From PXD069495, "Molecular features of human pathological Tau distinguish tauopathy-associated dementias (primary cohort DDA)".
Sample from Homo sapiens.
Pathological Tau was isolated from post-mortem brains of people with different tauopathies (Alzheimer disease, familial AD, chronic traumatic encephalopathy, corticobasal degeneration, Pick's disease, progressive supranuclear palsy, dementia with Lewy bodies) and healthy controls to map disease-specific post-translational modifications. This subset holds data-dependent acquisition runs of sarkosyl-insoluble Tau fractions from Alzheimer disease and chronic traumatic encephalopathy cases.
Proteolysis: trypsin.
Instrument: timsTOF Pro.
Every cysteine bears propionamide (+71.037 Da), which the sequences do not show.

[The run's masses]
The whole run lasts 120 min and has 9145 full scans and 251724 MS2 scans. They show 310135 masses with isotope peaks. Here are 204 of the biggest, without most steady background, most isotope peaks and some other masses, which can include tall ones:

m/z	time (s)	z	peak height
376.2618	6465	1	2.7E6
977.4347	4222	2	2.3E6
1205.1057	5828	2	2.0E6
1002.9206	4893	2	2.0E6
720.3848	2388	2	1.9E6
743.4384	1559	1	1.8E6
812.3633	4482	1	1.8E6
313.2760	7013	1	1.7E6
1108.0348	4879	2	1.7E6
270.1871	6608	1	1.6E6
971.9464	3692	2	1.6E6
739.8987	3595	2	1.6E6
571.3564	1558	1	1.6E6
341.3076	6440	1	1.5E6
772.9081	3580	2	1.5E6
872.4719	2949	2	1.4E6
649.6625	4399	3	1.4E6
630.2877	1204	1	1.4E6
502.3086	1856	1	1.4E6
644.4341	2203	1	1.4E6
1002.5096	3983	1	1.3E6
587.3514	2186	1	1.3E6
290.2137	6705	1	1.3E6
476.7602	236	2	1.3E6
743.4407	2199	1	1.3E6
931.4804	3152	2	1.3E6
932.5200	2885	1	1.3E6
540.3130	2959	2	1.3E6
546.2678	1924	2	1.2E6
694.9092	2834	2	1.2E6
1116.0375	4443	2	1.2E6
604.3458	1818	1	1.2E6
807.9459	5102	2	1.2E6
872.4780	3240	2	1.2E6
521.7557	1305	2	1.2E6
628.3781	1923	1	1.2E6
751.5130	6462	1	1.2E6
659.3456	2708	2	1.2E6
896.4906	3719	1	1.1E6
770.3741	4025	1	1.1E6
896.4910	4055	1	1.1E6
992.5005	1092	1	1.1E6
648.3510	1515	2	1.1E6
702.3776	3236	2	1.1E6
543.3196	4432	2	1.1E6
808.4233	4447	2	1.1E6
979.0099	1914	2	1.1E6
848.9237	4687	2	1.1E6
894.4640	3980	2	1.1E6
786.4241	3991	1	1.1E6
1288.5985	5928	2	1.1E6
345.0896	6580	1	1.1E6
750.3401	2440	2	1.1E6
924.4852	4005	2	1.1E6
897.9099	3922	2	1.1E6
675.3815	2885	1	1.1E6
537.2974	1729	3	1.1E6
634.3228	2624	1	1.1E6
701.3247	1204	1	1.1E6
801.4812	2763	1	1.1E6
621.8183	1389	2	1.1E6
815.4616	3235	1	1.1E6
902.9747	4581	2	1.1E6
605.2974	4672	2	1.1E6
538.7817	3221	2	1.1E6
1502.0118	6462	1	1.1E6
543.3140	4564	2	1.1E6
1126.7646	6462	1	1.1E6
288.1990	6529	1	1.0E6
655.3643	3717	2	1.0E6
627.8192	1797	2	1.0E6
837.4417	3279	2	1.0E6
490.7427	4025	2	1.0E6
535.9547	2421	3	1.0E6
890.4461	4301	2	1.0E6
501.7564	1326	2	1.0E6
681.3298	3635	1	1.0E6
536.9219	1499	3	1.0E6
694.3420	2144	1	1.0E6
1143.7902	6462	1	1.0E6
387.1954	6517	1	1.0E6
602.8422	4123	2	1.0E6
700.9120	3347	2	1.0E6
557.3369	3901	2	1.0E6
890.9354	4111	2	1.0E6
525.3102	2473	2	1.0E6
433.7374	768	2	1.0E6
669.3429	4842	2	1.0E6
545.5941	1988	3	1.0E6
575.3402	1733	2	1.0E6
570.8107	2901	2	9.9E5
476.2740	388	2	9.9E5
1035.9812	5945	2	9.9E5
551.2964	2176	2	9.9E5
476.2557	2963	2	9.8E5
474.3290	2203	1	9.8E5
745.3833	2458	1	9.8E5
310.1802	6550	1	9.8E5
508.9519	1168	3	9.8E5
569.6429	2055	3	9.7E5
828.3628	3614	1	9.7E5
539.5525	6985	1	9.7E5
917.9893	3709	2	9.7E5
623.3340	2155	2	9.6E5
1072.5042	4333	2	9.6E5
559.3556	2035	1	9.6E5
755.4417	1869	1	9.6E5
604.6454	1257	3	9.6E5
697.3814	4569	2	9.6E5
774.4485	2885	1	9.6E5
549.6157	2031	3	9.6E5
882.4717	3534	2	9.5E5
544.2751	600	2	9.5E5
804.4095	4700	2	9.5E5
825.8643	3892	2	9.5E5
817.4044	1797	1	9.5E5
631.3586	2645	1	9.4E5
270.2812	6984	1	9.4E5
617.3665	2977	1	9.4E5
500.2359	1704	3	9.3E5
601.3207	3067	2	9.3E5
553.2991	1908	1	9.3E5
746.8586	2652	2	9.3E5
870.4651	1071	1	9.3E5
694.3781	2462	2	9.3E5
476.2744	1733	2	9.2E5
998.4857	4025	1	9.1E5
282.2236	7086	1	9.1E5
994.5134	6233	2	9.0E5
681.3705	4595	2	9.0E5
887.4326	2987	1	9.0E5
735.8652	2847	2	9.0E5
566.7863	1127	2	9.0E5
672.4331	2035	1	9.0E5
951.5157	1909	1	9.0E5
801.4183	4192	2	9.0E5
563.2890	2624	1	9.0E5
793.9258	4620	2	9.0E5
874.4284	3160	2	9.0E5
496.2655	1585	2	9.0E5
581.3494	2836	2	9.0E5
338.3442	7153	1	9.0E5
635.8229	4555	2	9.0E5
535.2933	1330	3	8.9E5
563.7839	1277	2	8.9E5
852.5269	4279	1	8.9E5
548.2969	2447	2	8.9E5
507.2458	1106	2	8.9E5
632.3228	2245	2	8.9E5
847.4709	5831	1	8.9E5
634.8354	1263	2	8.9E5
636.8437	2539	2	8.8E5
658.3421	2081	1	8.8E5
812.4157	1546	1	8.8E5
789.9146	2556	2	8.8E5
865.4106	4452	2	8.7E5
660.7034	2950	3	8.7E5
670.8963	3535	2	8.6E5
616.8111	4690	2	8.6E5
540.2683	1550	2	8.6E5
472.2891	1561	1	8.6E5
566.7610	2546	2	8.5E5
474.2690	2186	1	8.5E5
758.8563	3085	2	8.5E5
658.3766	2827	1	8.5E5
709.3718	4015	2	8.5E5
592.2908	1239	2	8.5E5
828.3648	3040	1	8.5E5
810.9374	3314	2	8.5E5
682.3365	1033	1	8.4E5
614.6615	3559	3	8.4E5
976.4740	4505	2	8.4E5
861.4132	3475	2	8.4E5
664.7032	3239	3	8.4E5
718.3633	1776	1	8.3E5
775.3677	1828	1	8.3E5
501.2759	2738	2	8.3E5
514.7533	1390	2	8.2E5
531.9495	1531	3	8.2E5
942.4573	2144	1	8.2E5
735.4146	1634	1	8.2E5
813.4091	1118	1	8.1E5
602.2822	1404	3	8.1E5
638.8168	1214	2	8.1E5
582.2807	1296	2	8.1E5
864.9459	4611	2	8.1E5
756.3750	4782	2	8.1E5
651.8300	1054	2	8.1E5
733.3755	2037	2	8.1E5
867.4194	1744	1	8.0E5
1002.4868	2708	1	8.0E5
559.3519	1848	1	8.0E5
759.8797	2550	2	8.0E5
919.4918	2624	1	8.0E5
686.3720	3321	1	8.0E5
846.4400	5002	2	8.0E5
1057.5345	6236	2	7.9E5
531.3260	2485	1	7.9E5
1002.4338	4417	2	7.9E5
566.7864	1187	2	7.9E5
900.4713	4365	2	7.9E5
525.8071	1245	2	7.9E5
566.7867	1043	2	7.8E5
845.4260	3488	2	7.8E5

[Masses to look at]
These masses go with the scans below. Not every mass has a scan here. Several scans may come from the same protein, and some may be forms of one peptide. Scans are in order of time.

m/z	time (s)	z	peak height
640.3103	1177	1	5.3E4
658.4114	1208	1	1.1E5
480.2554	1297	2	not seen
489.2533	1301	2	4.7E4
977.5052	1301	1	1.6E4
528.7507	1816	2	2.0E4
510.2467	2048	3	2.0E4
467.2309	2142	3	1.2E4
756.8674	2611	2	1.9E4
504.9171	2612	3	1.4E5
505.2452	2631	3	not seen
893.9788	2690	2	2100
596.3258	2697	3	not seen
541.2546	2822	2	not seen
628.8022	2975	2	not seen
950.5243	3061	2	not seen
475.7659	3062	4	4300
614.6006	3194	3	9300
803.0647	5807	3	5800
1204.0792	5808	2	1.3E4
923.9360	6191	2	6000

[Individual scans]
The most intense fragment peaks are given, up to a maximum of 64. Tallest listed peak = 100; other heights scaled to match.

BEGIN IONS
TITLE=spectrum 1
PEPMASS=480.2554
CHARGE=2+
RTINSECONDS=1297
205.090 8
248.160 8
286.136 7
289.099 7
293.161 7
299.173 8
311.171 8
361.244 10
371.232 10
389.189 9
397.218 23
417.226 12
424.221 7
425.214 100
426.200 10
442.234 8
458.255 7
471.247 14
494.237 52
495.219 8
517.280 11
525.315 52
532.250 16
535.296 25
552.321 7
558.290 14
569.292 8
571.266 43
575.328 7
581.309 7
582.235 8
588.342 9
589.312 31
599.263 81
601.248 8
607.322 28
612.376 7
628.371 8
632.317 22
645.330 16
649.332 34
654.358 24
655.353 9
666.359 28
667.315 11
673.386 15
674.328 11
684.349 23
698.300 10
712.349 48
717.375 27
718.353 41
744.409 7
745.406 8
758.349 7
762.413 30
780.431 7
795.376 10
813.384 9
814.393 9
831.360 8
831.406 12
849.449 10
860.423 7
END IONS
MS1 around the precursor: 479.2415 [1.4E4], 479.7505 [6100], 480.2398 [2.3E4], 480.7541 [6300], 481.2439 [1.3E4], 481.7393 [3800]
Fragment assignments:
y2 248.160
y3 361.244
y4 535.296
y5 649.332
y6 762.413
b3 311.171
b4 425.214
b5 599.263
b6 712.349
b7 813.384
y4-H2O 517.280
y5-NH3 632.317
y6-H2O 744.409
b3-H2O 293.161
b5-NH3 582.235
b7-H2O 795.376
a4 397.218
a5 571.266
a6 684.349
p-H2O++ 471.247
Candidate: QS(-h2o)LNCLTK
P(correct): 70%
Could also be: nothing close
From: Glutathione S-transferase LANCL1 (LANCL1, O43813), if the peptide is right

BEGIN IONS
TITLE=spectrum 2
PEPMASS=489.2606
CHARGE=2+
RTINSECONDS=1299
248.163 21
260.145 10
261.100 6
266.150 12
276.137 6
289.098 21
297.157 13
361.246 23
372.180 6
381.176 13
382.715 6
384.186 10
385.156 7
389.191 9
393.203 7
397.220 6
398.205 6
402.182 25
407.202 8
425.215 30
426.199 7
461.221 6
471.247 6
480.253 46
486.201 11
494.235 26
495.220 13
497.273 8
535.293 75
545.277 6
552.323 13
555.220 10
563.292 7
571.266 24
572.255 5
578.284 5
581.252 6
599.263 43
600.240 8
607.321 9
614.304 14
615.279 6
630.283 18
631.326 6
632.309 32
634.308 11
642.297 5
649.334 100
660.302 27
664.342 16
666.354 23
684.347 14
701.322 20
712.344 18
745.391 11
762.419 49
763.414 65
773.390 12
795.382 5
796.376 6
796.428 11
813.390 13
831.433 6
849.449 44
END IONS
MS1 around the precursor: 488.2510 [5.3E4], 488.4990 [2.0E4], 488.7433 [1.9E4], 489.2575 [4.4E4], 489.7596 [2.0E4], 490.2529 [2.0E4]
Fragment assignments:
y2 248.163
y3 361.246
y4 535.293
y5 649.334
y6 762.419
y7 849.449
y5-H2O 631.326
y5-NH3 632.309
y6-NH3 745.391
y7-H2O 831.433
b4-H2O 425.215
b4-NH3 426.199
b5-H2O 599.263
b5-NH3 600.240
b6-H2O 712.344
b7-H2O 813.390
p-H2O++ 480.253
int. NC-CO 261.100
int. NC 289.098
int. LNC 402.182
Candidate: QSLNCLTK
P(correct): 99%
Could also be: nothing close
From: Glutathione S-transferase LANCL1 (LANCL1, O43813)

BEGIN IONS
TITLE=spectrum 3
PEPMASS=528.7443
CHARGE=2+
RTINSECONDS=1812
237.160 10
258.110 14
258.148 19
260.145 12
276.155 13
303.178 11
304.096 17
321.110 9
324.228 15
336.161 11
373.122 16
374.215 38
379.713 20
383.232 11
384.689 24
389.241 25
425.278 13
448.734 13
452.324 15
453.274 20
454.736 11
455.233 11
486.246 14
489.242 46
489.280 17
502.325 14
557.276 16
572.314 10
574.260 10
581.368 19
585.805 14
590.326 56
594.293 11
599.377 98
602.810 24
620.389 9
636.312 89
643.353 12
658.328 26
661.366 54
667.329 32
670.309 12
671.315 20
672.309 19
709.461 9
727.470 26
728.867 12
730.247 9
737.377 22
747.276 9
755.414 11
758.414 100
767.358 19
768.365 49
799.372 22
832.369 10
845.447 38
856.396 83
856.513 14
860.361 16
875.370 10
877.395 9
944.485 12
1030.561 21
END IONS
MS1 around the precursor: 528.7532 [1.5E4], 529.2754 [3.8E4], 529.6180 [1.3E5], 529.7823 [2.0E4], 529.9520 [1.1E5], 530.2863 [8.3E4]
Fragment assignments:
y3 303.178
y4 374.215
y5 489.242
y6 636.312
y7 799.372
y8 856.396
b3 258.110
Candidate: AEGYFDAAGR
P(correct): 99%
Could also be: nothing close
From: Glutathione S-transferase LANCL1 (LANCL1, O43813)

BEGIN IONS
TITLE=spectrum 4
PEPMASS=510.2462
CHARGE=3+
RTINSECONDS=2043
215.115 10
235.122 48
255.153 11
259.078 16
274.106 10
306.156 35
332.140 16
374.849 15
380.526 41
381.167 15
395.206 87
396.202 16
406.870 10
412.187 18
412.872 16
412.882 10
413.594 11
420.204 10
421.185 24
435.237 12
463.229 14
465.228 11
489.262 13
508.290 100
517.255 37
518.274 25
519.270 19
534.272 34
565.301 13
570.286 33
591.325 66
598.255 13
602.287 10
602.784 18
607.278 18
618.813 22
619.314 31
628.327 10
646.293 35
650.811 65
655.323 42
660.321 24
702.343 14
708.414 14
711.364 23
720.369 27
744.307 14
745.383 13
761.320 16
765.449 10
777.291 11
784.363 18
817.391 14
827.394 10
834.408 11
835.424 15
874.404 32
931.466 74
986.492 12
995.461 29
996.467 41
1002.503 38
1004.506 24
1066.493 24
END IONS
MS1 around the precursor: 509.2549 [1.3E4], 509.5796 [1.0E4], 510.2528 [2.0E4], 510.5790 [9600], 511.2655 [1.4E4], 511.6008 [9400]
Fragment assignments:
y3 395.206
y4 508.290
y5 655.323
y6 784.363
y8 995.461
y9 1066.493
y10++ 602.287
y11++ 650.811
b4 463.229
b5 534.272
b8 874.404
y2-NH3 215.115
y5-CH4SO 591.325
y6-CH4SO 720.369
y7-CH4SO 834.408
y8-CH4SO 931.466
y9-CH4SO 1002.503
y10-CH4SO++ 570.286
y11-CH4SO++ 618.813
a4 435.237
int. PHA 306.156
int. DPHA 421.185
int. PHAPN 517.255
int. PHAPNE 646.293
y11-CH4SO++ isotope 619.314
Candidate: IDPHAPNEM(ox)LYGR
P(correct): 99%
Could also be: nothing close
From: Glutathione S-transferase LANCL1 (LANCL1, O43813)

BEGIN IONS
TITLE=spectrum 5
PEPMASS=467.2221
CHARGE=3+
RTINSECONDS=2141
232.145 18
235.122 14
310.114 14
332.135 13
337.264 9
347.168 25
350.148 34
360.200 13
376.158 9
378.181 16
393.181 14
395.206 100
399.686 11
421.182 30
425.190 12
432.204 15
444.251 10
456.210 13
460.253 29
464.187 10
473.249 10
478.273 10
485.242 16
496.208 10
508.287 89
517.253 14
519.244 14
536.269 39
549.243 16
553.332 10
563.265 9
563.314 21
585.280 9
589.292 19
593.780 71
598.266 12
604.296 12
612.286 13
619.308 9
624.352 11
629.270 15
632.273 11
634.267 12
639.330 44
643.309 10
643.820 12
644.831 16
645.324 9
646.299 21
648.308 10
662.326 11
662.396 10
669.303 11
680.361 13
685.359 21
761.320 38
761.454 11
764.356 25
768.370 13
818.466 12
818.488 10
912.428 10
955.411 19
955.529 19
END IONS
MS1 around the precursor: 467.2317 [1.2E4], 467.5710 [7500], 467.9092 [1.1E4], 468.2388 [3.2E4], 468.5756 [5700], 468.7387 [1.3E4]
Fragment assignments:
y3 395.206
y4 508.287
y5 639.330
y6 768.370
b3 350.148
b4 421.182
b6 632.273
b7 761.320
y3-NH3 378.181
y10-H2O++ 585.280
b3-H2O 332.135
int. PHAPN 517.253
Candidate: DPHAPNEMLYGR
P(correct): 99%
Could also be: nothing close
From: Glutathione S-transferase LANCL1 (LANCL1, O43813)

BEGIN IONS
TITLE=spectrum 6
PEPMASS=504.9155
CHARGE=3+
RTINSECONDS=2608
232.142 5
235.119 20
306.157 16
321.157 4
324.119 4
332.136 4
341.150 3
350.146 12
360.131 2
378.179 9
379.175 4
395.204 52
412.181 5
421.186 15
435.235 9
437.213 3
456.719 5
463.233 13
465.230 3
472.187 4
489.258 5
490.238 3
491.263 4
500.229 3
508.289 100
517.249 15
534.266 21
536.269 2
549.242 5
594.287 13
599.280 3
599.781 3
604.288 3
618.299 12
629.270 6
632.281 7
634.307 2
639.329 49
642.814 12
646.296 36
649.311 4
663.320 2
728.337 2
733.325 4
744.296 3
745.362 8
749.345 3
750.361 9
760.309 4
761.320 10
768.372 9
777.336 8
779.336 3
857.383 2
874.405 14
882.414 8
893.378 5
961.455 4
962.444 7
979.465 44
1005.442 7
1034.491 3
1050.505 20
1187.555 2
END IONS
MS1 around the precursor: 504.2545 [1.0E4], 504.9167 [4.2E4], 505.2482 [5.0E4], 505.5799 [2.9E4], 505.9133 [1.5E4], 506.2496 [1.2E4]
Compared with scan 4, this peptide measures about 15.99 Da lighter. Recurring here: scan 4's b4, b5, b8, y3 and y4. Shifted by that mass, divided by the ion's charge: scan 4's y5 to 639.329, y6 to 768.372, y8 to 979.465, y9 to 1050.505, y10++ to 594.287.
Fragment assignments:
y2 232.142
y3 395.204
y4 508.289
y5 639.329
y6 768.372
y7 882.414
y8 979.465
y8++ 490.238
y9 1050.505
y10 1187.555
y10++ 594.287
y11++ 642.814
b4 463.233
b5 534.266
b7 745.362
b8 874.405
b9 1005.442
y3-NH3 378.179
y4-NH3 491.263
y6-H2O 750.361
y8-H2O 961.455
y8-NH3 962.444
y9-NH3++ 517.249
y11-NH3++ 634.307
b7-NH3 728.337
b8-NH3 857.383
a4 435.235
int. PH 235.119
int. PHA 306.157
int. DPH 350.146
int. APNE 412.181
int. DPHA 421.186
int. PNEM 472.187
int. PHAPNE 646.296
Candidate: IDPHAPNEMLYGR
P(correct): 99%
Could also be: nothing close
From: Glutathione S-transferase LANCL1 (LANCL1, O43813)

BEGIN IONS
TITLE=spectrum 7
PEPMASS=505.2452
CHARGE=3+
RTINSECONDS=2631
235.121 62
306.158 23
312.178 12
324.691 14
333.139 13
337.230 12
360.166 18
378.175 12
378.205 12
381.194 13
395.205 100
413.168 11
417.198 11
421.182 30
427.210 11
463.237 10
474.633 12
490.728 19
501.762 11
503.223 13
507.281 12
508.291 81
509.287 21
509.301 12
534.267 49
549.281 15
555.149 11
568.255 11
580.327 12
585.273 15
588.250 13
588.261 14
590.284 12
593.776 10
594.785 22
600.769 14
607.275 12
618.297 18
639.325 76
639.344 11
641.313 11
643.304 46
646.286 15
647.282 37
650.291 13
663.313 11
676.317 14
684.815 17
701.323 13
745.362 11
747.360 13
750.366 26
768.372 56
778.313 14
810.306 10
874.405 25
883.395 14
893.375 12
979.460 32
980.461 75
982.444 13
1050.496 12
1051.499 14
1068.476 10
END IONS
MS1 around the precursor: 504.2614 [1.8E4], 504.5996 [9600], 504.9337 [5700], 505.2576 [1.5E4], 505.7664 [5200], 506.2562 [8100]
Relative to scan 6, this peptide measures about 0.99 Da heavier. Shared peaks include scan 6's b4, b5, y3, y4, y5 and y6. Moved by the same mass, divided by the ion's charge: scan 6's y7 to 883.395, y8 to 980.461, y8++ to 490.728, y9 to 1051.499, y10++ to 594.785.
Fragment assignments:
y3 395.205
y4 508.291
y5 639.325
y6 768.372
y7 883.395
y8 980.461
y8++ 490.728
y9 1051.499
y10++ 594.785
y11++ 643.304
b4 463.237
b5 534.267
y3-NH3 378.175
y6-H2O 750.366
int. PH 235.121
int. PHA 306.158
int. APN(deam)E 413.168
int. DPHA 421.182
int. PHAPN(deam)E 647.282
Candidate: IDPHAPN(deam)EMLYGR
P(correct): 98%
Could also be: nothing close
From: Glutathione S-transferase LANCL1 (LANCL1, O43813)

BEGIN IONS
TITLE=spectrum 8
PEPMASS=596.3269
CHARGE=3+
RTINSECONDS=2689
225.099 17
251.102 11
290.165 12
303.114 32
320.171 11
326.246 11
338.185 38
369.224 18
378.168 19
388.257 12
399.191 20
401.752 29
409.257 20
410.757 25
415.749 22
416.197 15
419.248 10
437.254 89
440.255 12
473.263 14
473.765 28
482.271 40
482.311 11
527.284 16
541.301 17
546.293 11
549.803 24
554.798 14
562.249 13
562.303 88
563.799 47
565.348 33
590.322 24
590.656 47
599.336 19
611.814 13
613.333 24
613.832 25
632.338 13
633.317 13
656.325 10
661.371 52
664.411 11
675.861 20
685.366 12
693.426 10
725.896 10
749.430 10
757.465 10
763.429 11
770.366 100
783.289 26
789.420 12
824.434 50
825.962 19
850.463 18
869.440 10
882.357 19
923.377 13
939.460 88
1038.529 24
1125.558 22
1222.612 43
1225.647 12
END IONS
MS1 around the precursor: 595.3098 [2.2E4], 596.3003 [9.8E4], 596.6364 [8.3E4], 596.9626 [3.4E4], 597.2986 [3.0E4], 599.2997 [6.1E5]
Fragment assignments:
y3 388.257
y4 562.303
y5 661.371
y6 824.434
y7 939.460
y8 1038.529
y9 1125.558
y10 1222.612
y10++ 611.814
y11++ 675.861
b2 225.099
b3 338.185
b4 437.254
b5 565.348
b7 749.430
b9++ 482.271
b10++ 563.799
b11 1225.647
b11++ 613.333
b3-H2O 320.171
b4-H2O 419.248
b8-H2O++ 415.749
b9-H2O++ 473.263
b10-H2O++ 554.798
a4 409.257
p-H2O+++ 590.322
p-NH3+++ 590.656
int. CQ 303.114
int. VDY 378.168
int. PSVD 399.191
int. CQL 416.197
int. PSVDY 562.249
b11++ isotope 613.832
Candidate: HSLVKPSVDYVCQLK
P(correct): 99%
Could also be: nothing close
From: Glutathione S-transferase LANCL1 (LANCL1, O43813)

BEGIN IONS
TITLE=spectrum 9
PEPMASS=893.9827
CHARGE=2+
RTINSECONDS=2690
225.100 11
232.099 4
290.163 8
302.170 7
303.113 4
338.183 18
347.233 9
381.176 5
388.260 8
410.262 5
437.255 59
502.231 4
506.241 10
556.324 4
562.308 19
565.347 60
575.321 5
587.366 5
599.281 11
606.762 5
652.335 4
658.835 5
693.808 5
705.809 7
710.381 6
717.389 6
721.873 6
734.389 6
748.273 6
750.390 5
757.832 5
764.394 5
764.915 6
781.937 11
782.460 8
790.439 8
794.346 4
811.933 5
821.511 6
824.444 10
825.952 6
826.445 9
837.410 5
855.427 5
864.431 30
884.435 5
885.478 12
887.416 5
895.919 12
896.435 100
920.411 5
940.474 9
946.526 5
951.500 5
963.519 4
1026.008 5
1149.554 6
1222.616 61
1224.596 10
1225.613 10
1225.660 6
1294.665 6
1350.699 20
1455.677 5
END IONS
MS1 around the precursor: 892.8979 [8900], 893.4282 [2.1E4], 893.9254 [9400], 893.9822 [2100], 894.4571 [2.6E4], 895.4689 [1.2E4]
The same neutral mass as scan 8, in a different charge state and at about the same time. Recurring here: scan 8's b3, b4, b5, b11, y3, y4, y6 and y10.
Fragment assignments:
y3 388.260
y4 562.308
y6 824.444
y10 1222.616
y11 1350.699
y13++ 781.937
b2 225.100
b3 338.183
b4 437.255
b5 565.347
b9 963.519
b11 1225.660
b13++ 764.394
b14-H2O++ 811.933
p-NH3++ 885.478
int. CQ 303.113
Candidate: HSLVKPSVDYVCQLK
P(correct): 99%
Could also be: nothing close
From: Glutathione S-transferase LANCL1 (LANCL1, O43813)

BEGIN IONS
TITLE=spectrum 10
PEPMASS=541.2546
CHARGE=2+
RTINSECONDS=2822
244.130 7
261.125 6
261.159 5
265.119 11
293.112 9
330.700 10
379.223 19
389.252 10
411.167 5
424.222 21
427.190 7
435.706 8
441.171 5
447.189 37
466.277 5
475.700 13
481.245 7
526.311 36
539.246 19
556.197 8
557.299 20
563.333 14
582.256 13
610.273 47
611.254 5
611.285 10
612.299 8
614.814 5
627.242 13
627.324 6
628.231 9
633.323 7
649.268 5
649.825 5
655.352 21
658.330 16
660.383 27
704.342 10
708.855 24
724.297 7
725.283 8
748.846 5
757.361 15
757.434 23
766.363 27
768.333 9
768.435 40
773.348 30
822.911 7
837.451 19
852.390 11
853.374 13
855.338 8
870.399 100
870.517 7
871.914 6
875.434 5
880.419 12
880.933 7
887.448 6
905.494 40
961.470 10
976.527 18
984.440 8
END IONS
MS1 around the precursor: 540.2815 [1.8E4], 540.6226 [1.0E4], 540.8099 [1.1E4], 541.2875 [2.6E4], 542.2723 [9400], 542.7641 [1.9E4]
Fragment assignments:
y2 261.159
y3 424.222
y4 539.246
y5 610.273
y6 773.348
y7 870.399
y7++ 435.706
y8 984.440
y2-NH3 244.130
y4-H2O++ 261.125
y7-H2O 852.390
y7-NH3 853.374
y7-NH3++ 427.190
int. PYAD 447.189
int. PYADYN 724.297
Candidate: PNPYADYNK
P(correct): 99%
Could also be: nothing close
From: Glutathione S-transferase LANCL1 (LANCL1, O43813)

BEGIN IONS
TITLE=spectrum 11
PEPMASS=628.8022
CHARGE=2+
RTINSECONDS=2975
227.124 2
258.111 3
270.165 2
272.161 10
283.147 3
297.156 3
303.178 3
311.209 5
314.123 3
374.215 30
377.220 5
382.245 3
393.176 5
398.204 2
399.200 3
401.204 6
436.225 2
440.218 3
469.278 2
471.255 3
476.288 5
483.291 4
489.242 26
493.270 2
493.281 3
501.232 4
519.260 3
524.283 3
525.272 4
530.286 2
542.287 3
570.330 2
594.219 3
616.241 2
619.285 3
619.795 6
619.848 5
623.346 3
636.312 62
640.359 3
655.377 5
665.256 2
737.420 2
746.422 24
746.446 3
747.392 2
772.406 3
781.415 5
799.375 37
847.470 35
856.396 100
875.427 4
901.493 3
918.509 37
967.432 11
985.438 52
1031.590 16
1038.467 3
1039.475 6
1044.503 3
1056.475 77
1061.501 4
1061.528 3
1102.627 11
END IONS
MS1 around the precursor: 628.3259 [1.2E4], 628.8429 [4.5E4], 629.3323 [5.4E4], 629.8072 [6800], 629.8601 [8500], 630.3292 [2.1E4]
Relative to scan 3, this peptide measures about 200.12 Da heavier. Shared peaks include scan 3's y3, y4, y5, y6, y7 and y8.
Fragment assignments:
y3 303.178
y4 374.215
y5 489.242
y6 636.312
y7 799.375
y8 856.396
y9 985.438
y10 1056.475
b3 272.161
b4 401.204
y6-NH3 619.285
y9-H2O 967.432
y10-H2O 1038.467
b5-H2O 440.218
p-H2O++ 619.795
int. AEG 258.111
Candidate: SLAEGYFDAAGR
P(correct): 99%
Could also be: nothing close
From: Glutathione S-transferase LANCL1 (LANCL1, O43813)

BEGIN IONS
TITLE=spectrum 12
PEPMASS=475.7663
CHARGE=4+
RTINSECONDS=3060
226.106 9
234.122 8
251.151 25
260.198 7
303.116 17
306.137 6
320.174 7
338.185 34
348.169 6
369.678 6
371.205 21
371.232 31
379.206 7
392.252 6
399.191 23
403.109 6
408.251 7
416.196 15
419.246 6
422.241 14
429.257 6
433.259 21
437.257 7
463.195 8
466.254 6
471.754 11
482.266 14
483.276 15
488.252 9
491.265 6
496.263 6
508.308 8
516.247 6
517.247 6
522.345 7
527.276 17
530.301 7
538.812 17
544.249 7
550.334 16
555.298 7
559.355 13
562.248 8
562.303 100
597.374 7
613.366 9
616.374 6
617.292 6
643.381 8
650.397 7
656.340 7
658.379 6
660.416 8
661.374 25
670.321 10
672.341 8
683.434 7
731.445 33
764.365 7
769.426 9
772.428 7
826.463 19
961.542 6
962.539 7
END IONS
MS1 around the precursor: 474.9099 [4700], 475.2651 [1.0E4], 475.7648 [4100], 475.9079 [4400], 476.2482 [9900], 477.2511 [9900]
Relative to scan 8, this peptide measures about 113.08 Da heavier. The peaks in common include scan 8's y4 and y5. Moved by the same mass, divided by the ion's charge: that scan's b2 to 338.185 (b3 here), b4 to 550.334 (b5 here), b9++ to 538.812 (b10++ here).
Fragment assignments:
y2 260.198
y4 562.303
y5 661.374
b2 251.151
b3 338.185
b5 550.334
b10++ 538.812
y3-NH3 371.232
b3-H2O 320.174
b4-H2O 433.259
b6-H2O 660.416
b10-NH3++ 530.301
a5 522.345
int. PSVD 399.191
int. CQL 416.196
Candidate: LHSLVKPSVDYVCQLK
P(correct): 90%
Could also be: nothing close
From: Glutathione S-transferase LANCL1 (LANCL1, O43813)

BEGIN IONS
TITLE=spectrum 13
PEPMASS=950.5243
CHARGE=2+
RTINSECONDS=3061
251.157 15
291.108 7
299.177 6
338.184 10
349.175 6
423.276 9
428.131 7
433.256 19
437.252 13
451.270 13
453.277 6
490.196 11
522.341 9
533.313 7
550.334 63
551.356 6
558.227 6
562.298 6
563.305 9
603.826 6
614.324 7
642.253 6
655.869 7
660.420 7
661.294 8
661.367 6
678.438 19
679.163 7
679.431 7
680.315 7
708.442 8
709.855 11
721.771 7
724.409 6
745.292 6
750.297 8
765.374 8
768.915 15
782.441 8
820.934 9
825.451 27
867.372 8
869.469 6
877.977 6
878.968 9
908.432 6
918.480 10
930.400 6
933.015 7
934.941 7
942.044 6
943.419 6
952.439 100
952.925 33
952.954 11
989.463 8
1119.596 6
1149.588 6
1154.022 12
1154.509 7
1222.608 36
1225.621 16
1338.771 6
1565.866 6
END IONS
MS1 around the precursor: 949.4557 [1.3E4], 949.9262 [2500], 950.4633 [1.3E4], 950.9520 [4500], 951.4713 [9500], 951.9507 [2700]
Same neutral mass as scan 12, at another charge and at about the same time. Shared peaks include that scan's b3, b5, y4 and y5.
Fragment assignments:
y4 562.298
y5 661.367
y10 1222.608
y14++ 825.451
b3 338.184
b4 451.270
b5 550.334
b6 678.438
b14++ 820.934
b4-H2O 433.256
b6-H2O 660.420
a5 522.341
int. HSLV 437.252
Candidate: LHSLVKPSVDYVCQLK
P(correct): 98%
Could also be: nothing close
From: Glutathione S-transferase LANCL1 (LANCL1, O43813)

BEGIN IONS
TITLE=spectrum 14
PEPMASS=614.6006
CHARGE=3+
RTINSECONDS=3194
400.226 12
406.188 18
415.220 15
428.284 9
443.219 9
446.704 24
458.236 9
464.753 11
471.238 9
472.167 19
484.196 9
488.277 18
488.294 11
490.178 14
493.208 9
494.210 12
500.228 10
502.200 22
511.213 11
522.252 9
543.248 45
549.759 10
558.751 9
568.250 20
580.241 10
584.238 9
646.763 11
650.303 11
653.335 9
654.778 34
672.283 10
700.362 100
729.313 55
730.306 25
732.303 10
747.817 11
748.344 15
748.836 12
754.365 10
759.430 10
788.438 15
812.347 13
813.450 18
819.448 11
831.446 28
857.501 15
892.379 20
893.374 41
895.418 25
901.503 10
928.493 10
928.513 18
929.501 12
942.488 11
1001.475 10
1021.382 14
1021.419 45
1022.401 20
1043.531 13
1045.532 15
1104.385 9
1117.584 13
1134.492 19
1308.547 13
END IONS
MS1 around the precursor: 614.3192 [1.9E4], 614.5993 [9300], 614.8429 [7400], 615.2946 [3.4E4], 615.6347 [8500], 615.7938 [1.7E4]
Fragment assignments:
y3 406.188
y4 543.248
y5 672.283
y6 729.313
y7 892.379
y8 1021.419
y8++ 511.213
y9 1134.492
y10 1308.547
y10++ 654.778
y11++ 747.817
y12++ 812.347
y9-H2O++ 558.751
int. EWC-H2O 472.167
int. EWC 490.178
Candidate: FAEWCLEYGEHGCR
P(correct): 99%
Could also be: nothing close
From: Glutathione S-transferase LANCL1 (LANCL1, O43813)

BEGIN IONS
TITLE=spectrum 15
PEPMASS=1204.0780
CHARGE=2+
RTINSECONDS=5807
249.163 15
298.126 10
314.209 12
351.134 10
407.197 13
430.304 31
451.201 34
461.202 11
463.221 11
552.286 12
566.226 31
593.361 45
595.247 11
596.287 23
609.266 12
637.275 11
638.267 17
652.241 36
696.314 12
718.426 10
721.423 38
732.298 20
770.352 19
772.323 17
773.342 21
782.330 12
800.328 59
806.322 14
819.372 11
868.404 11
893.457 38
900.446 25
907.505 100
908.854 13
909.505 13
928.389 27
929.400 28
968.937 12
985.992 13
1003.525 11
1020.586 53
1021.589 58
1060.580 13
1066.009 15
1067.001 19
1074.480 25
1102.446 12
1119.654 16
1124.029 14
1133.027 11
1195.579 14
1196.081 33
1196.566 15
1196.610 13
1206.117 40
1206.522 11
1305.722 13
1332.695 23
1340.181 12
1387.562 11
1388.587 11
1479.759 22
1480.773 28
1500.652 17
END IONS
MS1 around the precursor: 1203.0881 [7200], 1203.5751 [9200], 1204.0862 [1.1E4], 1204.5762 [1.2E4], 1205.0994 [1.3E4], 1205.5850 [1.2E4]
Fragment assignments:
y4 430.304
y5 593.361
y6 721.423
y7 907.505
y8 1020.586
y9 1119.654
y11 1305.722
y12 1479.759
y17++ 1066.009
b3 451.201
b4 566.226
b5 637.275
b6 800.328
b7 928.389
b8 1102.446
b11 1387.562
b12 1500.652
b6-H2O 782.330
a2 249.163
p-NH3++ 1195.579
b7 isotope 929.400
y8 isotope 1021.589
p-NH3++ isotope 1196.081
y12 isotope 1480.773
Candidate: YLCDAYQCADVIWQYGLLK
P(correct): 99%
Could also be: nothing close
From: Glutathione S-transferase LANCL1 (LANCL1, O43813)

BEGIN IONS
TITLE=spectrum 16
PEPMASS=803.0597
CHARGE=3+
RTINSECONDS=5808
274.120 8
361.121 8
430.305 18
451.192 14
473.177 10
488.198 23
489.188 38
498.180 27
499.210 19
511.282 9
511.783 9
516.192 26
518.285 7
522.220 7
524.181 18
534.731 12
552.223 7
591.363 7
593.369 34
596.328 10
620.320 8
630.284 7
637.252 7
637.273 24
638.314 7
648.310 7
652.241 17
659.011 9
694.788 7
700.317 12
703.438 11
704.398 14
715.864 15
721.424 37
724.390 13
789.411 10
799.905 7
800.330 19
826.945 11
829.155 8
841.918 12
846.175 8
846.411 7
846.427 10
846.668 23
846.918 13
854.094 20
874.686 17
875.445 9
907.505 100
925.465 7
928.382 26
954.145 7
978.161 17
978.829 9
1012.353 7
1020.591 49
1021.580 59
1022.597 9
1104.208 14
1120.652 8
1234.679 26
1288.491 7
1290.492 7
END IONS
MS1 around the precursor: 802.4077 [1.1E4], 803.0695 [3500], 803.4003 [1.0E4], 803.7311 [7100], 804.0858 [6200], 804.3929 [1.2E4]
Same neutral mass as scan 15, at another charge and at about the same time. Shared peaks include scan 15's b5, b6, b7, y4, y5, y6, y7 and y8.
Fragment assignments:
y4 430.305
y5 593.369
y6 721.424
y7 907.505
y8 1020.591
y10 1234.679
b3 451.192
b5 637.273
b6 800.330
b7 928.382
b10 1288.491
y6-NH3 704.398
int. CDAY 524.181
Candidate: YLCDAYQCADVIWQYGLLK
P(correct): 99%
Could also be: nothing close
From: Glutathione S-transferase LANCL1 (LANCL1, O43813)

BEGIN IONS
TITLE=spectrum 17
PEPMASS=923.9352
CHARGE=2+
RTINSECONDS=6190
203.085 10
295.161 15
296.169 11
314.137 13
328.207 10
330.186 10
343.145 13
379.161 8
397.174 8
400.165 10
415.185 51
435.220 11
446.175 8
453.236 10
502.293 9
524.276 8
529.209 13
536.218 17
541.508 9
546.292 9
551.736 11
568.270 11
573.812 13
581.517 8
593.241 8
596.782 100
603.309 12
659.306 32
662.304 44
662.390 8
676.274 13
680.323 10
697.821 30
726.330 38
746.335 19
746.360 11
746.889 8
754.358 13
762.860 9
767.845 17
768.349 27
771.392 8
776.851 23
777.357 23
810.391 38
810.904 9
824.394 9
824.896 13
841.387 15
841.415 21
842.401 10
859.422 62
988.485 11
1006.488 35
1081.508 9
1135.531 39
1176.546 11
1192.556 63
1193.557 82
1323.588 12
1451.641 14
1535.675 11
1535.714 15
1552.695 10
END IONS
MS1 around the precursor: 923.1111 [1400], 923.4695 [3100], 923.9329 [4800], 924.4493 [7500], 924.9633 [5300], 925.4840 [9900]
Fragment assignments:
y2 295.161
y4 453.236
y5 524.276
y8 841.387
b3 314.137
b4 415.185
b6 659.306
b7 746.335
b8 859.422
b9 1006.488
b10 1135.531
b11 1192.556
b12 1323.588
b14 1451.641
b15 1552.695
y4-H2O 435.220
b4-H2O 397.174
b8-H2O 841.415
b9-H2O 988.485
b11 isotope 1193.557
Candidate: TPDTPFSLFEGMAGTIY
P(correct): 90%
Could also be: PTDTPFSLFEGMAGTIY, probability 5%
Two adjacent residues could be the other way round.
From: Glutathione S-transferase LANCL1 (LANCL1, O43813)

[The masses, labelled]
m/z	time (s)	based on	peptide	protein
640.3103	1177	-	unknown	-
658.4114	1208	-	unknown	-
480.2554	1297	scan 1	QS(-h2o)LNCLTK (uncertain)	LANCL1, if the peptide is right
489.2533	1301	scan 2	QSLNCLTK	LANCL1
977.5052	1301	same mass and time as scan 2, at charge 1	QSLNCLTK	LANCL1
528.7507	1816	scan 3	AEGYFDAAGR	LANCL1
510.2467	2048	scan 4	IDPHAPNEM(ox)LYGR	LANCL1
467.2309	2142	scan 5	DPHAPNEMLYGR	LANCL1
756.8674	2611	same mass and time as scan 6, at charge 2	IDPHAPNEMLYGR	LANCL1
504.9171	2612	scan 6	IDPHAPNEMLYGR	LANCL1
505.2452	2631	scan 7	IDPHAPN(deam)EMLYGR	LANCL1
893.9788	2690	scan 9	HSLVKPSVDYVCQLK	LANCL1
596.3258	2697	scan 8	HSLVKPSVDYVCQLK	LANCL1
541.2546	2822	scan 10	PNPYADYNK	LANCL1
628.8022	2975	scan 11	SLAEGYFDAAGR	LANCL1
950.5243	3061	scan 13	LHSLVKPSVDYVCQLK	LANCL1
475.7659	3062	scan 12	LHSLVKPSVDYVCQLK	LANCL1
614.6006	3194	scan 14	FAEWCLEYGEHGCR	LANCL1
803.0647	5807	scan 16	YLCDAYQCADVIWQYGLLK	LANCL1
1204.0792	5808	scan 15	YLCDAYQCADVIWQYGLLK	LANCL1
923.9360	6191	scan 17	TPDTPFSLFEGMAGTIY	LANCL1

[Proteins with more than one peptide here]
- Scans 2, 3, 4, 5, 6, 7, 8, 9, 10, 11, 12, 13, 14, 15, 16 and 17: 11 peptides of Glutathione S-transferase LANCL1 (LANCL1, O43813). These scans cover residues 7-27, 94-101, 143-155, 240-255, 298-316 and 351-381 of its 399 residues. Scan 1 may belong here too.